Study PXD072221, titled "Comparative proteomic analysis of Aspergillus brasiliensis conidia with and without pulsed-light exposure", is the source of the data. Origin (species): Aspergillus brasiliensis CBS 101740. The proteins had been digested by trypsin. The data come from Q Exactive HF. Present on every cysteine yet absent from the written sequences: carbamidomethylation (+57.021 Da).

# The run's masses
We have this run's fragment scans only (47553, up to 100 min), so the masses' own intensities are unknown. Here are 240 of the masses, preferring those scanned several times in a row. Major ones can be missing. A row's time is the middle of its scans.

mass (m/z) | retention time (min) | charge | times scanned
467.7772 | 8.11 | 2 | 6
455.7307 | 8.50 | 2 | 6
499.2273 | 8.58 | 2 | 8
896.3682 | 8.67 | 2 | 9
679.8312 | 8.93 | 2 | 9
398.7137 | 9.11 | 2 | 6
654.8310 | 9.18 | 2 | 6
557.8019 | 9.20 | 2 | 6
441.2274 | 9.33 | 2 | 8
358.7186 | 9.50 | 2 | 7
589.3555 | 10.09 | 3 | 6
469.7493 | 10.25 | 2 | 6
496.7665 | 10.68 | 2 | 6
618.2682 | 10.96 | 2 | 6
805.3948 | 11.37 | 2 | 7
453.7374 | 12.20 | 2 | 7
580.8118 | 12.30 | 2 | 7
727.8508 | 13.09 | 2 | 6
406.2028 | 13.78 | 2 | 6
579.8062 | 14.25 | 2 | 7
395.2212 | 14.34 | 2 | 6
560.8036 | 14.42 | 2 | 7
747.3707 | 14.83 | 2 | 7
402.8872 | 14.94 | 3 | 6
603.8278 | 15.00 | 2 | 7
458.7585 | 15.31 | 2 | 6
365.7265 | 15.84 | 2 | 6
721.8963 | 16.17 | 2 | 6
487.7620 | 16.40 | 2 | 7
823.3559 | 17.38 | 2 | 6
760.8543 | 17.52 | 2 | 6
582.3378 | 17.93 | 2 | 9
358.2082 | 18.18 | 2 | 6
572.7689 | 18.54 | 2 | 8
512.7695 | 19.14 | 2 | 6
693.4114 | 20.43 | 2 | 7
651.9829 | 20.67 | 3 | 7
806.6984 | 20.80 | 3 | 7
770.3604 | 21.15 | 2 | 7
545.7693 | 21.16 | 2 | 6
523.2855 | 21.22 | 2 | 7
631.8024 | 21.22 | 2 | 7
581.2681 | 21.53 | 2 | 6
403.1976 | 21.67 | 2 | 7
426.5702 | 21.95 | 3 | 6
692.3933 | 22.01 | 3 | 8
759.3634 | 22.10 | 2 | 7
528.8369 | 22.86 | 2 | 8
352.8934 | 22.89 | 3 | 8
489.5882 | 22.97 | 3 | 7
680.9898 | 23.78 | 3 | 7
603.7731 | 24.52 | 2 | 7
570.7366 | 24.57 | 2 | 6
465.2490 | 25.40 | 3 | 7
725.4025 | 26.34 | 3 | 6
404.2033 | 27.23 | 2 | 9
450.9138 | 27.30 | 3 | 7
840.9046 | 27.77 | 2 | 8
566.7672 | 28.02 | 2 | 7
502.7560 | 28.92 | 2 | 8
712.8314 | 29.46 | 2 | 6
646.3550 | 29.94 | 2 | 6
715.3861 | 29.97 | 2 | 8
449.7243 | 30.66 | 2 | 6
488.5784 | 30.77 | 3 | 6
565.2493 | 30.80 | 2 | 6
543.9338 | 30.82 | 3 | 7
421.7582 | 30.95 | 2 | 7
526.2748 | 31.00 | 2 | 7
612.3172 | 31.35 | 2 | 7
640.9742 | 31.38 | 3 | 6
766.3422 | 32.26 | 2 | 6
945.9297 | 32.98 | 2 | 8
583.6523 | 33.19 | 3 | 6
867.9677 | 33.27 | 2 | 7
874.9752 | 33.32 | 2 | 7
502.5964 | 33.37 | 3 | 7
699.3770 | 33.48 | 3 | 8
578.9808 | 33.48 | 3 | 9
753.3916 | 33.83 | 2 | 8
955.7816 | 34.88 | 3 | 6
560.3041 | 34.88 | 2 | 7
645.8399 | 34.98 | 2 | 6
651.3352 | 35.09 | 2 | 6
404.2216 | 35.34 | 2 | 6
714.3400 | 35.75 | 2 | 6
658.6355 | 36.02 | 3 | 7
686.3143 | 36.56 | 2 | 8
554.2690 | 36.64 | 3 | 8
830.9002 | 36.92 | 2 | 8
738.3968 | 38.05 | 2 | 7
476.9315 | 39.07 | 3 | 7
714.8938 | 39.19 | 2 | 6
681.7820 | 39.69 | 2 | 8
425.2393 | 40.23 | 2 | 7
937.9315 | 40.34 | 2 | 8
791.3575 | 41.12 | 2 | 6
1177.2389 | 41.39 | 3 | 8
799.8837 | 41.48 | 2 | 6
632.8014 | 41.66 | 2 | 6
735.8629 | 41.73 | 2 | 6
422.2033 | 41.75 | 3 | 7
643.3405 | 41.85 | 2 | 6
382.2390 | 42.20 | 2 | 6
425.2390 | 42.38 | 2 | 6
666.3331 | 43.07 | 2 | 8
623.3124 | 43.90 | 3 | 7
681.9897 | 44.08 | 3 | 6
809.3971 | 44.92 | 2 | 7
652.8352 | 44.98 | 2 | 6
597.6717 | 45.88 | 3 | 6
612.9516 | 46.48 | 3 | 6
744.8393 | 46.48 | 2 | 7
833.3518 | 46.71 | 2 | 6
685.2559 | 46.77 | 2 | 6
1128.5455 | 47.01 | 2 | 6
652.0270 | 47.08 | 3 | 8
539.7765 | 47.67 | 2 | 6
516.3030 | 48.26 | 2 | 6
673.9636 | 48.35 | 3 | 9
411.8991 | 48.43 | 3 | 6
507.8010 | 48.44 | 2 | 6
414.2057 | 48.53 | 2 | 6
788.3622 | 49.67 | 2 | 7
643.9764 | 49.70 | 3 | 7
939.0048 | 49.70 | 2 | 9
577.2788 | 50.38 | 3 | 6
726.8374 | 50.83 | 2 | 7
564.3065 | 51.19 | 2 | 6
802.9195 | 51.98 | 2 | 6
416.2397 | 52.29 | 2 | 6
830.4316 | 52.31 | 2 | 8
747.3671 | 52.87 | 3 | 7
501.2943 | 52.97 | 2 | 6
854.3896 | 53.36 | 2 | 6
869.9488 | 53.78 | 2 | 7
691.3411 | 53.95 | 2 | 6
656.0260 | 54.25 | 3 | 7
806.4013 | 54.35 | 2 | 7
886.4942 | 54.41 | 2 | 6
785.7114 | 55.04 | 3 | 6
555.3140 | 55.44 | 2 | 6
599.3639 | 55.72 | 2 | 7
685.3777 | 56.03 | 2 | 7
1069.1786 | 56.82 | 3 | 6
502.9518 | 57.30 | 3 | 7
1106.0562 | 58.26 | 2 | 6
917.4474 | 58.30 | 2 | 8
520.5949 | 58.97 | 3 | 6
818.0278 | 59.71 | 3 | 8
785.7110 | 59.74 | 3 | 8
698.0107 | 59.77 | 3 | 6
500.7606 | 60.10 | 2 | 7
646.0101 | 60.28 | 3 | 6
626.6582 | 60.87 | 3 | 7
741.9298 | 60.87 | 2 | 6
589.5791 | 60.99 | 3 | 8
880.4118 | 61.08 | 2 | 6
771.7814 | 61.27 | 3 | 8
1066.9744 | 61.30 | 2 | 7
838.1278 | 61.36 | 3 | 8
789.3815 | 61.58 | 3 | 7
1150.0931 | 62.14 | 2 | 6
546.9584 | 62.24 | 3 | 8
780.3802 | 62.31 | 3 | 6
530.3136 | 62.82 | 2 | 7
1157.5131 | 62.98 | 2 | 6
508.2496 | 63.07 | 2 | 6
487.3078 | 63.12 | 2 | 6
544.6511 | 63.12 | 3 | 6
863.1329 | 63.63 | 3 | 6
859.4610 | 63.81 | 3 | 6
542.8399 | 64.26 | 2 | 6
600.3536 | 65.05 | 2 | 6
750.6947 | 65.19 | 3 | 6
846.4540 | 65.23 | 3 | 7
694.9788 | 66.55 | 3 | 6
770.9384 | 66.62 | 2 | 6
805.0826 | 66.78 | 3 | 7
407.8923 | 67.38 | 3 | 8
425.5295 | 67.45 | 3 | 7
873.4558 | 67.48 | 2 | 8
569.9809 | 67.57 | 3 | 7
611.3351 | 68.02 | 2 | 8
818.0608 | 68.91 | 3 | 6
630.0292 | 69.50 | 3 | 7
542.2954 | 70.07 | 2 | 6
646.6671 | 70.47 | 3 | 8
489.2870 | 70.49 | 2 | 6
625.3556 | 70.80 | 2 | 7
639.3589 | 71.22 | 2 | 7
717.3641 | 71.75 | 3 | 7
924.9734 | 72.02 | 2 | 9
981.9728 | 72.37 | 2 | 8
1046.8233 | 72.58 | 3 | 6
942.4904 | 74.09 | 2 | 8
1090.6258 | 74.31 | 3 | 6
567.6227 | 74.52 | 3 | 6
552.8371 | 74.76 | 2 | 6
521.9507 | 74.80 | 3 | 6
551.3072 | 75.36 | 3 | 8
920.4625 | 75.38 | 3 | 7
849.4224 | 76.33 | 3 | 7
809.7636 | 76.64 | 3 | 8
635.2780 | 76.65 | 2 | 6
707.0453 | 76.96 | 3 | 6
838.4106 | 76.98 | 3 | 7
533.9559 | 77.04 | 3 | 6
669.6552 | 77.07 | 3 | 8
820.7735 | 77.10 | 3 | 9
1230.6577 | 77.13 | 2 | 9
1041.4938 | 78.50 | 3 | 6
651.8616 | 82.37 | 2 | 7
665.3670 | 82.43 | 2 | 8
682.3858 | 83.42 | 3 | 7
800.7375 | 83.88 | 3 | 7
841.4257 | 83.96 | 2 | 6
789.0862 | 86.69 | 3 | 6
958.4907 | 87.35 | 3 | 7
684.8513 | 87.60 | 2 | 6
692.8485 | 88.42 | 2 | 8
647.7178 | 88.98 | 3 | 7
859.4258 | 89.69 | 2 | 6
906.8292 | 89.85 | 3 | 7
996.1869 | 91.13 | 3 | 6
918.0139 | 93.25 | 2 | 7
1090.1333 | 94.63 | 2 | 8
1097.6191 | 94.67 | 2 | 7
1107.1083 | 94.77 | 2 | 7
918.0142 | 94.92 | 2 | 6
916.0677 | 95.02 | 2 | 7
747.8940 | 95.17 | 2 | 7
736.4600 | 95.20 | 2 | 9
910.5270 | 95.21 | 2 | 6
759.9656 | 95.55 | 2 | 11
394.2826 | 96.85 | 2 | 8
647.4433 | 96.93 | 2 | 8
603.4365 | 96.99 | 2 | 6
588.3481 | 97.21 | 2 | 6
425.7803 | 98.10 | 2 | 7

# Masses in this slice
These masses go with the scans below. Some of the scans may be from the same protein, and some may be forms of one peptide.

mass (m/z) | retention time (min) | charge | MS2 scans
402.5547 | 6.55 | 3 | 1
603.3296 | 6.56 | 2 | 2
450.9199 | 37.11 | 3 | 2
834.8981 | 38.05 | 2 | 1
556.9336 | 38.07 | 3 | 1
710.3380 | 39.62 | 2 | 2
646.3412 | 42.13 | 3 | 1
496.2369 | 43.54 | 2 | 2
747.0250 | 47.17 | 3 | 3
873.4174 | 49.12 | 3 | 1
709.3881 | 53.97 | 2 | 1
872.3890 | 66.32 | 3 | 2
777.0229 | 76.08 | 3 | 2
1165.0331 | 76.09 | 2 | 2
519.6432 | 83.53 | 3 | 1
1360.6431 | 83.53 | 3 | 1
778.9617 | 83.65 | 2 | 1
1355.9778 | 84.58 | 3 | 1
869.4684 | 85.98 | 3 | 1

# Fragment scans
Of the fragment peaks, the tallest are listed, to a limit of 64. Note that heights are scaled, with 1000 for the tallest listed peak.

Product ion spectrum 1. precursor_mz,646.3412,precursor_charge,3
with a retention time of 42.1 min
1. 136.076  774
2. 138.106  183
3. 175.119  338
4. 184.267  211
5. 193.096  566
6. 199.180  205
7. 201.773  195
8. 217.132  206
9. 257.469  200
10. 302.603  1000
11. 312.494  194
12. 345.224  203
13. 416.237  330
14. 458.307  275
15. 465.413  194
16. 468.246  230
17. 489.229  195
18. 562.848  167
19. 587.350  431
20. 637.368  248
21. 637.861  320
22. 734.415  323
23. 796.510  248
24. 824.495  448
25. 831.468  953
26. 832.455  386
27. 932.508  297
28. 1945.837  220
Rank 1: GYKEKGNIDTPFELAVR
Conf.: highly likely, 90%
Protein: Xylulose 5-phosphate/Fructose 6-phosphate phosphoketolase N-terminal domain-containing protein (ASPBRDRAFT_137379, A0A1L9U589)
Ions assigned: 175.12: y1, 345.22: y3, 458.31: y4, 587.35: y5, 734.42: y6, 831.47: y7, 416.24: y7++, 932.51: y8, 193.10: a2, 136.08: imm. Y

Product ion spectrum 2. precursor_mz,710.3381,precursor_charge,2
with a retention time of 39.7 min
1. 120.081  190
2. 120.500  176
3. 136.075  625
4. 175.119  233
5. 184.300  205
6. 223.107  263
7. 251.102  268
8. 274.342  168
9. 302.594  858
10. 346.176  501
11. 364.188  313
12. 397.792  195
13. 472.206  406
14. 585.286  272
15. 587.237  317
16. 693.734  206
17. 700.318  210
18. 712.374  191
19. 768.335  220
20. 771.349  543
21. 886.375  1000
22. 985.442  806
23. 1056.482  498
Rank 1: YSLAVDAIDHCR
Conf.: almost certain, 99%
Protein: Xylulose 5-phosphate/Fructose 6-phosphate phosphoketolase N-terminal domain-containing protein (ASPBRDRAFT_137379, A0A1L9U589)
Ions assigned: 175.12: y1, 472.21: y3, 587.24: y4, 700.32: y5, 771.35: y6, 886.38: y7, 985.44: y8, 1056.48: y9, 585.29: y10++, 251.10: b2, 364.19: b3, 346.18: b3-H2O, 223.11: a2, 136.08: imm. Y

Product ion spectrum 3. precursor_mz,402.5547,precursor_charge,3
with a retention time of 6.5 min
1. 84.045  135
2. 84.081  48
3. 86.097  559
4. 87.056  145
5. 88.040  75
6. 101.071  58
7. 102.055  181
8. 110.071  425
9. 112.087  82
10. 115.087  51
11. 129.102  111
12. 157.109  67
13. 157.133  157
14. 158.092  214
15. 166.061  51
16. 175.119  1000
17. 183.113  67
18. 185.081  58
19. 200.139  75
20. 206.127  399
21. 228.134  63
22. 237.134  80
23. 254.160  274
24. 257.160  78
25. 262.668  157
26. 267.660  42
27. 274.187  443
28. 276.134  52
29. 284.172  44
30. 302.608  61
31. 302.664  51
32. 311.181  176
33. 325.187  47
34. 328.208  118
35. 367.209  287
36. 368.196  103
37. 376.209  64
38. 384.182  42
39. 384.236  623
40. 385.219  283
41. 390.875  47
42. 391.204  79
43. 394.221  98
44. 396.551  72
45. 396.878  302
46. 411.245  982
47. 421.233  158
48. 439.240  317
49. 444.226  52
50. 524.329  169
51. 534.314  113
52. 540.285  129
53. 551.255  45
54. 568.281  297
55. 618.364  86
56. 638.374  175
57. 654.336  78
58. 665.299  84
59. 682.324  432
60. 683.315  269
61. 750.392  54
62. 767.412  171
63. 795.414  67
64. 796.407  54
Rank 1: RPGQENIHVR
Conf.: almost certain, 99%
Protein: Xylulose 5-phosphate/Fructose 6-phosphate phosphoketolase N-terminal domain-containing protein (ASPBRDRAFT_137379, A0A1L9U589)
Ions assigned: 175.12: y1, 274.19: y2, 411.25: y3, 206.13: y3++, 524.33: y4, 262.67: y4++, 638.37: y5, 767.41: y6, 254.16: b2, 311.18: b3, 439.24: b4, 568.28: b5, 682.32: b6, 795.41: b7, 157.11: y1-H2O, 158.09: y1-NH3, 257.16: y2-NH3, 394.22: y3-NH3, 750.39: y6-NH3, 237.13: b2-NH3, 421.23: b4-H2O, 551.26: b5-NH3, 276.13: b5-NH3++, 665.30: b6-NH3, 540.29: a5, 396.55: precursor-H2O+++, 396.88: precursor-NH3+++, 200.14: int(NI-CO), 228.13: int(NI), 84.05: imm. E-H2O, 86.10: imm. L/I, 87.06: imm. N, 101.07: imm. Q, 102.06: imm. E, 110.07: imm. H, 112.09: imm. R-NH3

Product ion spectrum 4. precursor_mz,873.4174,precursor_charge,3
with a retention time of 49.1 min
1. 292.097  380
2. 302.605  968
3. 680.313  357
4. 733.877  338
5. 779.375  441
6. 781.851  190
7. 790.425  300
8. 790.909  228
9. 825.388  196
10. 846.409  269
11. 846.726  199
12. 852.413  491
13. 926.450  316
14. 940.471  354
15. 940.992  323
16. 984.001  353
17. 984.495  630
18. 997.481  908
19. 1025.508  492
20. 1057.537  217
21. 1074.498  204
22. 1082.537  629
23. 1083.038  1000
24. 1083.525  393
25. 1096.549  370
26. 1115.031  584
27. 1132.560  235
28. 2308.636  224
Rank 1: GSM[Oxidation]VNM[Oxidation]SHYLRDVVAFNQTNFR
Conf.: highly likely, 90%
Protein: Xylulose 5-phosphate/Fructose 6-phosphate phosphoketolase N-terminal domain-containing protein (ASPBRDRAFT_137379, A0A1L9U589)
Ions assigned: 779.38: y6, 926.45: y7, 997.48: y8, 1096.55: y9, 733.88: y12++, 790.43: y13++, 940.47: y15++, 984.00: y16++, 825.39: y20+++, 292.10: b3, 984.50: y16++ M+1

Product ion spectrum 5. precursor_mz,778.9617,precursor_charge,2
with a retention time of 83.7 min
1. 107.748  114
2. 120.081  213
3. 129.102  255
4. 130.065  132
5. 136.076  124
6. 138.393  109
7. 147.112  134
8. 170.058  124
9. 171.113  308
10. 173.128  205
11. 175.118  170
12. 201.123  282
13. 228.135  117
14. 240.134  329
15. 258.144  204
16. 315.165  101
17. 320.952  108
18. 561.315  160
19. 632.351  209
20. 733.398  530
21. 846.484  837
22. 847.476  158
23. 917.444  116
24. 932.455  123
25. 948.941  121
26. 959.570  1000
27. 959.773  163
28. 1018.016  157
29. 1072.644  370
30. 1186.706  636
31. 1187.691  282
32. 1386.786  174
Rank 1: VASLNILLTATVWR
Conf.: almost certain, 99%
Protein: Xylulose 5-phosphate/Fructose 6-phosphate phosphoketolase N-terminal domain-containing protein (ASPBRDRAFT_137379, A0A1L9U589)
Ions assigned: 175.12: y1, 561.32: y4, 632.35: y5, 733.40: y6, 846.48: y7, 959.57: y8, 1072.64: y9, 1186.71: y10, 171.11: b2, 258.14: b3, 240.13: b3-H2O, 173.13: int(SL-CO), 201.12: int(SL), 228.14: int(LN), 315.17: int(SLN)

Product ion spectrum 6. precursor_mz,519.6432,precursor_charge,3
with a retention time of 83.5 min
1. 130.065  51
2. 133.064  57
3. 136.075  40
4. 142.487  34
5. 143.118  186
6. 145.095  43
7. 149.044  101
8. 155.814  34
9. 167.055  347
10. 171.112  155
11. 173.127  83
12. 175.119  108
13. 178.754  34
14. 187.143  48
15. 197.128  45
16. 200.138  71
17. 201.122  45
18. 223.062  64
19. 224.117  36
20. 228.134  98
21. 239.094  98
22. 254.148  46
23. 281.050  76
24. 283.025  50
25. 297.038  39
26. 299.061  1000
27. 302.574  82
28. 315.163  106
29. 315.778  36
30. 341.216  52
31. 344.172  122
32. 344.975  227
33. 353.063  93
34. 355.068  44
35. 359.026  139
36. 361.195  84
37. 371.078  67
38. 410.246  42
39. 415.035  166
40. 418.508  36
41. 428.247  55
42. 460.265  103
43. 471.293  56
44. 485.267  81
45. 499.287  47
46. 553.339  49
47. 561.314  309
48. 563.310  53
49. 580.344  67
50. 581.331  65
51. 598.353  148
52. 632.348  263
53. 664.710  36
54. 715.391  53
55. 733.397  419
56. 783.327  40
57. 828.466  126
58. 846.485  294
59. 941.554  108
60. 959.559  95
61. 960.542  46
Same neutral mass as scan 5, in a different charge state and at about the same time. The peaks in common include scan 5's b2, y1, y4, y5, y6, y7 and y8.
Rank 1: VASLNILLTATVWR
Conf.: almost certain, 99%
Protein: Xylulose 5-phosphate/Fructose 6-phosphate phosphoketolase N-terminal domain-containing protein (ASPBRDRAFT_137379, A0A1L9U589)
Ions assigned: 175.12: y1, 361.20: y2, 460.27: y3, 561.31: y4, 632.35: y5, 733.40: y6, 846.49: y7, 959.56: y8, 171.11: b2, 485.27: b5, 598.35: b6, 344.17: y2-NH3, 715.39: y6-H2O, 828.47: y7-H2O, 941.55: y8-H2O, 580.34: b6-H2O, 581.33: b6-NH3, 143.12: a2, 173.13: int(SL-CO), 200.14: int(LN-CO), 201.12: int(SL), 228.13: int(LN), 315.16: int(SLN), 341.22: int(LNI), 428.25: int(SLNI)

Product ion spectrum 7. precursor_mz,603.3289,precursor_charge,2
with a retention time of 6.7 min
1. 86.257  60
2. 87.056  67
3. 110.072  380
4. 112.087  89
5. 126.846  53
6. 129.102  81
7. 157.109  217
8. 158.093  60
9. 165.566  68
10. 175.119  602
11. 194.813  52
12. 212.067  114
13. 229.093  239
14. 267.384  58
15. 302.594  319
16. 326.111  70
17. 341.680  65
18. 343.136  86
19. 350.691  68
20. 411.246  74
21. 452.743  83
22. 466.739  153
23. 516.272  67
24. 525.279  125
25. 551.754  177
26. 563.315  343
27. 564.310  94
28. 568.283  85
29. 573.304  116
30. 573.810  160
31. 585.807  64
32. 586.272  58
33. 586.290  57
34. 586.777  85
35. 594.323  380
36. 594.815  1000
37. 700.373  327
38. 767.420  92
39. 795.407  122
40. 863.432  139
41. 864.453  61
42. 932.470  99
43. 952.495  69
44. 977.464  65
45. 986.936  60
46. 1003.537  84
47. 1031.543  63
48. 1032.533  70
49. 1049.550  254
Same neutral mass as scan 3, in a different charge state and at about the same time. The peaks in common include scan 3's b5, b7, y1, y3 and y6.
Rank 1: RPGQENIHVR
Conf.: almost certain, 99%
Protein: Xylulose 5-phosphate/Fructose 6-phosphate phosphoketolase N-terminal domain-containing protein (ASPBRDRAFT_137379, A0A1L9U589)
Ions assigned: 175.12: y1, 411.25: y3, 767.42: y6, 952.50: y8, 1049.55: y9, 525.28: y9++, 568.28: b5, 795.41: b7, 932.47: b8, 466.74: b8++, 1031.54: b9, 516.27: b9++, 157.11: y1-H2O, 158.09: y1-NH3, 1003.54: a9, 594.32: precursor-H2O++, 594.82: precursor-NH3++, 87.06: imm. N, 110.07: imm. H, 112.09: imm. R-NH3
Another precursor seems to contribute: NNNYHSTSLR, 2+, precursor 603.29. Ions: 229.09: b2, 343.14: b3, 563.32: y5, 700.37: y6, 863.43: y7

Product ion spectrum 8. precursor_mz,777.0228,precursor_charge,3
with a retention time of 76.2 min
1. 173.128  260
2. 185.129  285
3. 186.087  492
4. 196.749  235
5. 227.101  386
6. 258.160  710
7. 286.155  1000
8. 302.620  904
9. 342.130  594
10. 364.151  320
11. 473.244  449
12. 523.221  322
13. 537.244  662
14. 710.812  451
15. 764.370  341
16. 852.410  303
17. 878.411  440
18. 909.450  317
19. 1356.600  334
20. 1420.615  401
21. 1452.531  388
Rank 1: VWLAEYFPEDSNGGNLSM[Oxidation]AGR
Conf.: highly likely, 90%
Protein: Xylulose 5-phosphate/Fructose 6-phosphate phosphoketolase N-terminal domain-containing protein (ASPBRDRAFT_137379, A0A1L9U589)
Ions assigned: 537.24: y5, 764.37: y7, 878.41: y9, 1420.62: y14, 710.81: y14++, 286.16: b2, 909.45: b7, 473.24: y5-CH4SO, 258.16: a2, 185.13: int(LA), 227.10: int(PE), 342.13: int(PED), 364.15: int(AEY)

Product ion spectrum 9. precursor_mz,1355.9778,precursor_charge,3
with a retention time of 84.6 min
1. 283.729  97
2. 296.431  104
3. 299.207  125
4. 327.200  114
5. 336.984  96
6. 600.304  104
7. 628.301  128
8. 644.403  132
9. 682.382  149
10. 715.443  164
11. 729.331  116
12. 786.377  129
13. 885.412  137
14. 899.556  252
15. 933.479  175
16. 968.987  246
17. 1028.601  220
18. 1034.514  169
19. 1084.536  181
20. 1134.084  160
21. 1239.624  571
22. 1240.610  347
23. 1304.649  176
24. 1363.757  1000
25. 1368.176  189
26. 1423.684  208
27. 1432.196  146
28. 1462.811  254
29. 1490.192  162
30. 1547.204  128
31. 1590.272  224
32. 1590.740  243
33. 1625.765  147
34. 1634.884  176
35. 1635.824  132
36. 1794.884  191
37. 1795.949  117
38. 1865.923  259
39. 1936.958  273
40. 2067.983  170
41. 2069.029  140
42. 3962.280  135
Rank 1: GVGIWDWASN[Deamidated]DQGAEPDVVMAACGDVPTHEALAATALLR via the M+1 peak
Conf.: about even, 55%
Runners-up: GVGIWDWASNDQGAEPDVVMAACGDVPTHEALAATALLR via the M+2 peak [less likely, 30%]; GVGIWDWASNDQ[Deamidated]GAEPDVVMAACGDVPTHEALAATALLR via the M+1 peak [less likely, 5%]
Protein: Xylulose 5-phosphate/Fructose 6-phosphate phosphoketolase N-terminal domain-containing protein (ASPBRDRAFT_137379, A0A1L9U589)
Ions assigned for the first candidate: 644.40: y6, 715.44: y7, 899.56: y9, 1028.60: y10, 1363.76: y13, 682.38: y13++, 1462.81: y14, 1634.88: y16, 1794.88: y17, 1865.92: y18, 933.48: y18++, 1936.96: y19, 968.99: y19++, 2067.98: y20, 1034.51: y20++, 1239.62: y24++, 1368.18: y27++, 1432.20: y28++, 1547.20: y30++, 1590.74: y31++, 327.20: b4, 628.30: b6, 885.41: b8, 1423.68: y28-NH3++, 299.21: a4, 600.30: a6

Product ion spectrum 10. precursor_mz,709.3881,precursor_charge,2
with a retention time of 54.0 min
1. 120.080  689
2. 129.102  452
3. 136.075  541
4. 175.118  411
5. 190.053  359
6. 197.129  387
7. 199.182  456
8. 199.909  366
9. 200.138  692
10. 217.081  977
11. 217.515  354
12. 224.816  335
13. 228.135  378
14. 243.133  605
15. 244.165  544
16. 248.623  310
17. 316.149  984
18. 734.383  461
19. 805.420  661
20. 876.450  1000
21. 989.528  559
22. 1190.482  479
Rank 1: SEVILAAGAFQSPK
Conf.: almost certain, 99%
Protein: Glucose-methanol-choline oxidoreductase N-terminal domain-containing protein (ASPBRDRAFT_44564, A0A1L9UFG4)
Ions assigned: 244.17: y2, 734.38: y7, 805.42: y8, 876.45: y9, 989.53: y10, 217.08: b2, 316.15: b3, 129.10: y1-H2O, 120.08: imm. F

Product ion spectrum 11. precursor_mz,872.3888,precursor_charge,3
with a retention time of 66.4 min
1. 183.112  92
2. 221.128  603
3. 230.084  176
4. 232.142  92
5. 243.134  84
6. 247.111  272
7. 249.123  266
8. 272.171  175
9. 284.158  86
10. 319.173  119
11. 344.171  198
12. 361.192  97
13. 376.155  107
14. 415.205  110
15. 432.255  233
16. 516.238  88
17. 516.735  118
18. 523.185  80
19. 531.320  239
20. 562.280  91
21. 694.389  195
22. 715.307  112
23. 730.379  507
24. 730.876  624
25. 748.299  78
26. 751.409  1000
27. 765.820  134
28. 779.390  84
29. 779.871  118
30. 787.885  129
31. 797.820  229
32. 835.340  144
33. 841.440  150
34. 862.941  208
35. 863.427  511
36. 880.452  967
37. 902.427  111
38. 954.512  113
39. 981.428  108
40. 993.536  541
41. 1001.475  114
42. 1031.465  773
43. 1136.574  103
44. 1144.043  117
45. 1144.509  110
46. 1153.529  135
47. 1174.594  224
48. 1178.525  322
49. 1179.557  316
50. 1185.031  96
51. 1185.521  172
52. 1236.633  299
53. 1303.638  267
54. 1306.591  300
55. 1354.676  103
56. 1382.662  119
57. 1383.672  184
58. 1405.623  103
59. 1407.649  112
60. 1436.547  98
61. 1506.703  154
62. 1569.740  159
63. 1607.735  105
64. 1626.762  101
Rank 1: VM[Oxidation]EM[Oxidation]LSEHTCEGWLEGYVLSGR
Conf.: almost certain, 99%
Protein: Xylulose 5-phosphate/Fructose 6-phosphate phosphoketolase N-terminal domain-containing protein (ASPBRDRAFT_137379, A0A1L9U589)
Ions assigned: 232.14: y2, 319.17: y3, 432.26: y4, 531.32: y5, 694.39: y6, 751.41: y7, 880.45: y8, 993.54: y9, 1236.63: y11, 1626.76: y14, 1185.03: y20++, 247.11: b2, 376.16: b3, 523.19: b4, 1436.55: b12, 863.43: y8-NH3, 183.11: b2-CH4SO

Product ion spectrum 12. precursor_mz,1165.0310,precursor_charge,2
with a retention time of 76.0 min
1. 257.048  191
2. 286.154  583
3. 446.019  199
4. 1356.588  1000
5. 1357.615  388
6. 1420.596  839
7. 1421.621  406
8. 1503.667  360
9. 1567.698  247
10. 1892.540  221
Rank 1: VWLAEYFPEDSNGGNLSM[Oxidation]AGR
Conf.: about even, 60%
Runners-up: something else [about even, 40%]
Protein: Xylulose 5-phosphate/Fructose 6-phosphate phosphoketolase N-terminal domain-containing protein (ASPBRDRAFT_137379, A0A1L9U589), if the peptide is right
Ions assigned: 1420.60: y14, 1567.70: y15, 286.15: b2

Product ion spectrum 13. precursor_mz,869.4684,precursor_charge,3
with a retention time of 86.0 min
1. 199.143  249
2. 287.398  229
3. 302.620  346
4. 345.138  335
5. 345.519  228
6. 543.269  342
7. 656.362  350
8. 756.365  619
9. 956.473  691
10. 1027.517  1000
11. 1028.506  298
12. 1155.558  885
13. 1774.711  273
Rank 1: VVDASAIPLVSTANLQATVYAFAER
Conf.: highly likely, 90%
Protein: Glucose-methanol-choline oxidoreductase N-terminal domain-containing protein (ASPBRDRAFT_44564, A0A1L9UFG4)
Ions assigned: 756.37: y6, 956.47: y8, 1027.52: y9, 1155.56: y10, 199.14: b2, 543.27: b6, 656.36: b7, 345.14: int(DASA)

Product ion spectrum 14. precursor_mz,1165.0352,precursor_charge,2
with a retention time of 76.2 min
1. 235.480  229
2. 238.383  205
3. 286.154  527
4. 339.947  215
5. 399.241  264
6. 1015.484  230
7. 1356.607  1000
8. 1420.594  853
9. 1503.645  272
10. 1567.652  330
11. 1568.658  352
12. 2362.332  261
Rank 1: VWLAEYFPEDSNGGNLSM[Oxidation]AGR
Conf.: about even, 60%
Runners-up: something else [about even, 40%]
Protein: Xylulose 5-phosphate/Fructose 6-phosphate phosphoketolase N-terminal domain-containing protein (ASPBRDRAFT_137379, A0A1L9U589), if the peptide is right
Ions assigned: 1420.59: y14, 1567.65: y15, 286.15: b2, 399.24: b3, 1356.61: y14-CH4SO, 1568.66: y15 M+1

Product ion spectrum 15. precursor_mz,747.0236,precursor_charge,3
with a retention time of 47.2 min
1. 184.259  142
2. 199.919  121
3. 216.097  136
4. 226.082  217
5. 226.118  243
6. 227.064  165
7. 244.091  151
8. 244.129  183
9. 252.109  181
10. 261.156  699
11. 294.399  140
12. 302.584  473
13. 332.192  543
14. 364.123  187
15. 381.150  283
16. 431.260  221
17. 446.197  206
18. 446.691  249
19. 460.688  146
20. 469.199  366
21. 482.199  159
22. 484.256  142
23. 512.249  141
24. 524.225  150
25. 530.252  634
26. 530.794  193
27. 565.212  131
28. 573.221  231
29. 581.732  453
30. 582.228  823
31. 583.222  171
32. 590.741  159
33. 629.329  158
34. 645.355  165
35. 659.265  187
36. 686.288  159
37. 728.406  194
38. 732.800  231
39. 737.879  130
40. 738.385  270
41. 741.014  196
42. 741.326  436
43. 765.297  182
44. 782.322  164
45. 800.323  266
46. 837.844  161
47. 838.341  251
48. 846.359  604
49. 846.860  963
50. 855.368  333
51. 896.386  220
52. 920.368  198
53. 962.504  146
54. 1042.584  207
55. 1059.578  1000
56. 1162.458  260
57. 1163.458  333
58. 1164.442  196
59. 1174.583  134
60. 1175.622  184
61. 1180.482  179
Rank 1: QDHNGFTHQDPGFLDVVANK
Conf.: almost certain, 99%
Protein: Xylulose 5-phosphate/Fructose 6-phosphate phosphoketolase N-terminal domain-containing protein (ASPBRDRAFT_137379, A0A1L9U589)
Ions assigned: 261.16: y2, 332.19: y3, 431.26: y4, 645.36: y6, 1059.58: y10, 244.09: b2, 381.15: b3, 800.32: b7, 469.20: b8++, 1180.48: b10, 590.74: b10++, 855.37: b15++, 244.13: y2-NH3, 226.08: b2-H2O, 227.06: b2-NH3, 364.12: b3-NH3, 782.32: b7-H2O, 920.37: b8-NH3, 460.69: b8-NH3++, 524.23: b9-H2O++, 1162.46: b10-H2O, 1163.46: b10-NH3, 581.73: b10-H2O++, 582.23: b10-NH3++, 659.27: b12-NH3++, 732.80: b13-NH3++, 846.36: b15-H2O++, 846.86: b15-NH3++, 896.39: b16-NH3++, 216.10: a2, 741.01: precursor-H2O+++, 252.11: int(HN), 482.20: int(THQD), 629.33: int(PGFLDV)

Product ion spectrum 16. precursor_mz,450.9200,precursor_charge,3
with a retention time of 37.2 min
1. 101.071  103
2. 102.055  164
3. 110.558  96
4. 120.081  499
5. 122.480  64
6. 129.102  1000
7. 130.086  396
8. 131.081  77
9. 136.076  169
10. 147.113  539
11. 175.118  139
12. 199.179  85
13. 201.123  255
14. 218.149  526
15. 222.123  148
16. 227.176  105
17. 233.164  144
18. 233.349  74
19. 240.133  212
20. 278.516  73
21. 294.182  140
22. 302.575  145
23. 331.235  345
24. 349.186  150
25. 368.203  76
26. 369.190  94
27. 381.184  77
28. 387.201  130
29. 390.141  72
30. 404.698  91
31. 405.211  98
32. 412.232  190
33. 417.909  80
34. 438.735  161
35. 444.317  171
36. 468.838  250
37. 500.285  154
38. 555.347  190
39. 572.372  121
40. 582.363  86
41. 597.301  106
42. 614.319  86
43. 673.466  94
Rank 1: EKFLNM[Oxidation]QLLAK
Conf.: almost certain, 99%
Protein: Xylulose 5-phosphate/Fructose 6-phosphate phosphoketolase N-terminal domain-containing protein (ASPBRDRAFT_137379, A0A1L9U589)
Ions assigned: 147.11: y1, 218.15: y2, 331.24: y3, 444.32: y4, 572.37: y5, 405.21: b3, 129.10: y1-H2O, 130.09: y1-NH3, 201.12: y2-NH3, 555.35: y5-NH3, 240.13: b2-H2O, 387.20: b3-H2O, 500.29: b4-H2O, 614.32: b5-H2O, 381.18: b6-H2O++, 102.06: a1, 199.18: int(LL-CO), 227.18: int(LL), 390.14: int(NM[Oxidation]Q), 101.07: imm. Q, 120.08: imm. F

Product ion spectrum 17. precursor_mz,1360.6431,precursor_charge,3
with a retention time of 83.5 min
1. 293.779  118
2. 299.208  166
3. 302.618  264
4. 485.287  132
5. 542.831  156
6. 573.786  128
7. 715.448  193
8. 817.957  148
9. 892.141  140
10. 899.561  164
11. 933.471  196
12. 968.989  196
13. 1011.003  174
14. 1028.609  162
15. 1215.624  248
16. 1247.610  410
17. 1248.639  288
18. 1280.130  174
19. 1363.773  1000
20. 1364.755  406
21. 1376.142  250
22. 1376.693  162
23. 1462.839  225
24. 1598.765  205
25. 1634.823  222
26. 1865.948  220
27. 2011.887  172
Rank 1: GVGIWDWASNDQGAEPDVVM[Oxidation]AACGDVPTHEALAATALLR
Conf.: about even, 60%
Runners-up: something else [about even, 40%]
Protein: Xylulose 5-phosphate/Fructose 6-phosphate phosphoketolase N-terminal domain-containing protein (ASPBRDRAFT_137379, A0A1L9U589), if the peptide is right
Ions assigned: 715.45: y7, 899.56: y9, 1028.61: y10, 1363.77: y13, 1462.84: y14, 817.96: y16++, 1865.95: y18, 933.47: y18++, 968.99: y19++, 1247.61: y24++, 1215.62: y24-CH4SO++

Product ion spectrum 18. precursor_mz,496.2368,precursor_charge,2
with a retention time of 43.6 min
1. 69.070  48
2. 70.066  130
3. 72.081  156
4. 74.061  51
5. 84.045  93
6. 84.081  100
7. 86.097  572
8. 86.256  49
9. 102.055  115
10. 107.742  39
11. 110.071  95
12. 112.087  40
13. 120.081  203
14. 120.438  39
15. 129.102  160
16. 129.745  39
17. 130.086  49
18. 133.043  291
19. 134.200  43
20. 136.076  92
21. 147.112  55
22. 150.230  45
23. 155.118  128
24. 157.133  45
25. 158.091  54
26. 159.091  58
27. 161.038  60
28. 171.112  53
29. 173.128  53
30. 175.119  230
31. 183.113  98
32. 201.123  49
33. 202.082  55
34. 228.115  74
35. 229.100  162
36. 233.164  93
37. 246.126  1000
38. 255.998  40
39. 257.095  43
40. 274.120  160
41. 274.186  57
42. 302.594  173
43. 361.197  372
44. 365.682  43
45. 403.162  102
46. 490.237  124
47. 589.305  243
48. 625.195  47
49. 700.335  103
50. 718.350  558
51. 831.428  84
Rank 1: CLEVEWR
Conf.: almost certain, 99%
Protein: Xylulose 5-phosphate/Fructose 6-phosphate phosphoketolase N-terminal domain-containing protein (ASPBRDRAFT_137379, A0A1L9U589)
Ions assigned: 175.12: y1, 361.20: y2, 490.24: y3, 589.31: y4, 718.35: y5, 831.43: y6, 274.12: b2, 403.16: b3, 158.09: y1-NH3, 700.34: y5-H2O, 133.04: a1, 246.13: a2, 72.08: imm. V, 84.05: imm. E-H2O, 86.10: imm. L/I, 102.06: imm. E, 112.09: imm. R-NH3, 159.09: imm. W

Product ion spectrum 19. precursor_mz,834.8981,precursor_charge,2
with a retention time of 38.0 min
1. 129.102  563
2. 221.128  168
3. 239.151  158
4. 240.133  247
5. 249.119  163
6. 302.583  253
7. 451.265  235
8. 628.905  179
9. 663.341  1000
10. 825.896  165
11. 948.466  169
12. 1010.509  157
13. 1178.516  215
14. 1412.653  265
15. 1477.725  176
Rank 1: QKAYDDGIDPDYIR
Conf.: highly likely, 90%
Protein: Xylulose 5-phosphate/Fructose 6-phosphate phosphoketolase N-terminal domain-containing protein (ASPBRDRAFT_137379, A0A1L9U589)
Ions assigned: 451.27: y3, 663.34: y5, 948.47: y8, 1178.52: y10, 1412.65: y12, 239.15: b2-H2O, 240.13: b2-NH3, 825.90: precursor-H2O++

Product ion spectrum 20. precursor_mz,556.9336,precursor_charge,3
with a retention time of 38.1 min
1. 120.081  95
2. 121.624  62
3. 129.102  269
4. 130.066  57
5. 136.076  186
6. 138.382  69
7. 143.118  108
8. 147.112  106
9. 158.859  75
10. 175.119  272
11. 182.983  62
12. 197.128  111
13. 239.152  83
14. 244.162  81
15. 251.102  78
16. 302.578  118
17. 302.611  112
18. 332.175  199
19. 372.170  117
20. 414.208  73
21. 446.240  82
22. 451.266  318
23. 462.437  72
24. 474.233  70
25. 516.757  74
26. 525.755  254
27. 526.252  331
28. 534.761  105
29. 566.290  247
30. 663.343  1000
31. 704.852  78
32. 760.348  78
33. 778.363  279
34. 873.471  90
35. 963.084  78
Rank 1: QKAYDDGIDPDYIR
Conf.: highly likely, 90%
Protein: Xylulose 5-phosphate/Fructose 6-phosphate phosphoketolase N-terminal domain-containing protein (ASPBRDRAFT_137379, A0A1L9U589)
Ions assigned: 175.12: y1, 451.27: y3, 566.29: y4, 663.34: y5, 332.18: y5++, 778.36: y6, 239.15: b2-H2O, 120.08: b2-H2O++, 474.23: b4-NH3, 136.08: imm. Y

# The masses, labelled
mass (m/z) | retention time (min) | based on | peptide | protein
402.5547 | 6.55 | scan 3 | RPGQENIHVR | Xylulose 5-phosphate/Fructose 6-phosphate phosphoketolase N-terminal domain-containing protein (A0A1L9U589)
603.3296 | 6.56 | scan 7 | RPGQENIHVR | Xylulose 5-phosphate/Fructose 6-phosphate phosphoketolase N-terminal domain-containing protein (A0A1L9U589)
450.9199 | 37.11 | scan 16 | EKFLNM[Oxidation]QLLAK | Xylulose 5-phosphate/Fructose 6-phosphate phosphoketolase N-terminal domain-containing protein (A0A1L9U589)
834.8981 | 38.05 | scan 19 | QKAYDDGIDPDYIR | Xylulose 5-phosphate/Fructose 6-phosphate phosphoketolase N-terminal domain-containing protein (A0A1L9U589)
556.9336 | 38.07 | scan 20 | QKAYDDGIDPDYIR | Xylulose 5-phosphate/Fructose 6-phosphate phosphoketolase N-terminal domain-containing protein (A0A1L9U589)
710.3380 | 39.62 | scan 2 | YSLAVDAIDHCR | Xylulose 5-phosphate/Fructose 6-phosphate phosphoketolase N-terminal domain-containing protein (A0A1L9U589)
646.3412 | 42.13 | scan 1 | GYKEKGNIDTPFELAVR | Xylulose 5-phosphate/Fructose 6-phosphate phosphoketolase N-terminal domain-containing protein (A0A1L9U589)
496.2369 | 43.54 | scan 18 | CLEVEWR | Xylulose 5-phosphate/Fructose 6-phosphate phosphoketolase N-terminal domain-containing protein (A0A1L9U589)
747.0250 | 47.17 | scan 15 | QDHNGFTHQDPGFLDVVANK | Xylulose 5-phosphate/Fructose 6-phosphate phosphoketolase N-terminal domain-containing protein (A0A1L9U589)
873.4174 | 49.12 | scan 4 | GSM[Oxidation]VNM[Oxidation]SHYLRDVVAFNQTNFR | Xylulose 5-phosphate/Fructose 6-phosphate phosphoketolase N-terminal domain-containing protein (A0A1L9U589)
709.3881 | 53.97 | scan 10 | SEVILAAGAFQSPK | Glucose-methanol-choline oxidoreductase N-terminal domain-containing protein (A0A1L9UFG4)
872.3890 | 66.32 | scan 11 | VM[Oxidation]EM[Oxidation]LSEHTCEGWLEGYVLSGR | Xylulose 5-phosphate/Fructose 6-phosphate phosphoketolase N-terminal domain-containing protein (A0A1L9U589)
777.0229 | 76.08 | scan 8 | VWLAEYFPEDSNGGNLSM[Oxidation]AGR | Xylulose 5-phosphate/Fructose 6-phosphate phosphoketolase N-terminal domain-containing protein (A0A1L9U589)
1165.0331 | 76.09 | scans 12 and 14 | VWLAEYFPEDSNGGNLSM[Oxidation]AGR (uncertain) | Xylulose 5-phosphate/Fructose 6-phosphate phosphoketolase N-terminal domain-containing protein (A0A1L9U589), if the peptide is right
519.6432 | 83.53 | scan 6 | VASLNILLTATVWR | Xylulose 5-phosphate/Fructose 6-phosphate phosphoketolase N-terminal domain-containing protein (A0A1L9U589)
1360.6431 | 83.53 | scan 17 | GVGIWDWASNDQGAEPDVVM[Oxidation]AACGDVPTHEALAATALLR (uncertain) | Xylulose 5-phosphate/Fructose 6-phosphate phosphoketolase N-terminal domain-containing protein (A0A1L9U589), if the peptide is right
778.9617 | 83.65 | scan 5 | VASLNILLTATVWR | Xylulose 5-phosphate/Fructose 6-phosphate phosphoketolase N-terminal domain-containing protein (A0A1L9U589)
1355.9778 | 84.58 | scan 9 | GVGIWDWASN[Deamidated]DQGAEPDVVMAACGDVPTHEALAATALLR via the M+1 peak (uncertain) | Xylulose 5-phosphate/Fructose 6-phosphate phosphoketolase N-terminal domain-containing protein (A0A1L9U589)
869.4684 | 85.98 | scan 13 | VVDASAIPLVSTANLQATVYAFAER | Glucose-methanol-choline oxidoreductase N-terminal domain-containing protein (A0A1L9UFG4)

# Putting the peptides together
- Scans 1, 2, 3, 4, 5, 6, 7, 8, 9, 11, 15, 16, 18, 19 and 20: 12 peptides of Xylulose 5-phosphate/Fructose 6-phosphate phosphoketolase N-terminal domain-containing protein (ASPBRDRAFT_137379, A0A1L9U589). These scans cover residues 412-433, 455-497, 525-531, 534-567, 623-661, 723-749, 755-766 and 777-801 of its 815 residues. Scans 12, 14 and 17 may belong here too.
- Scans 10 and 13: 2 peptides of Glucose-methanol-choline oxidoreductase N-terminal domain-containing protein (ASPBRDRAFT_44564, A0A1L9UFG4). These scans cover residues 263-276 and 564-588 of its 600 residues.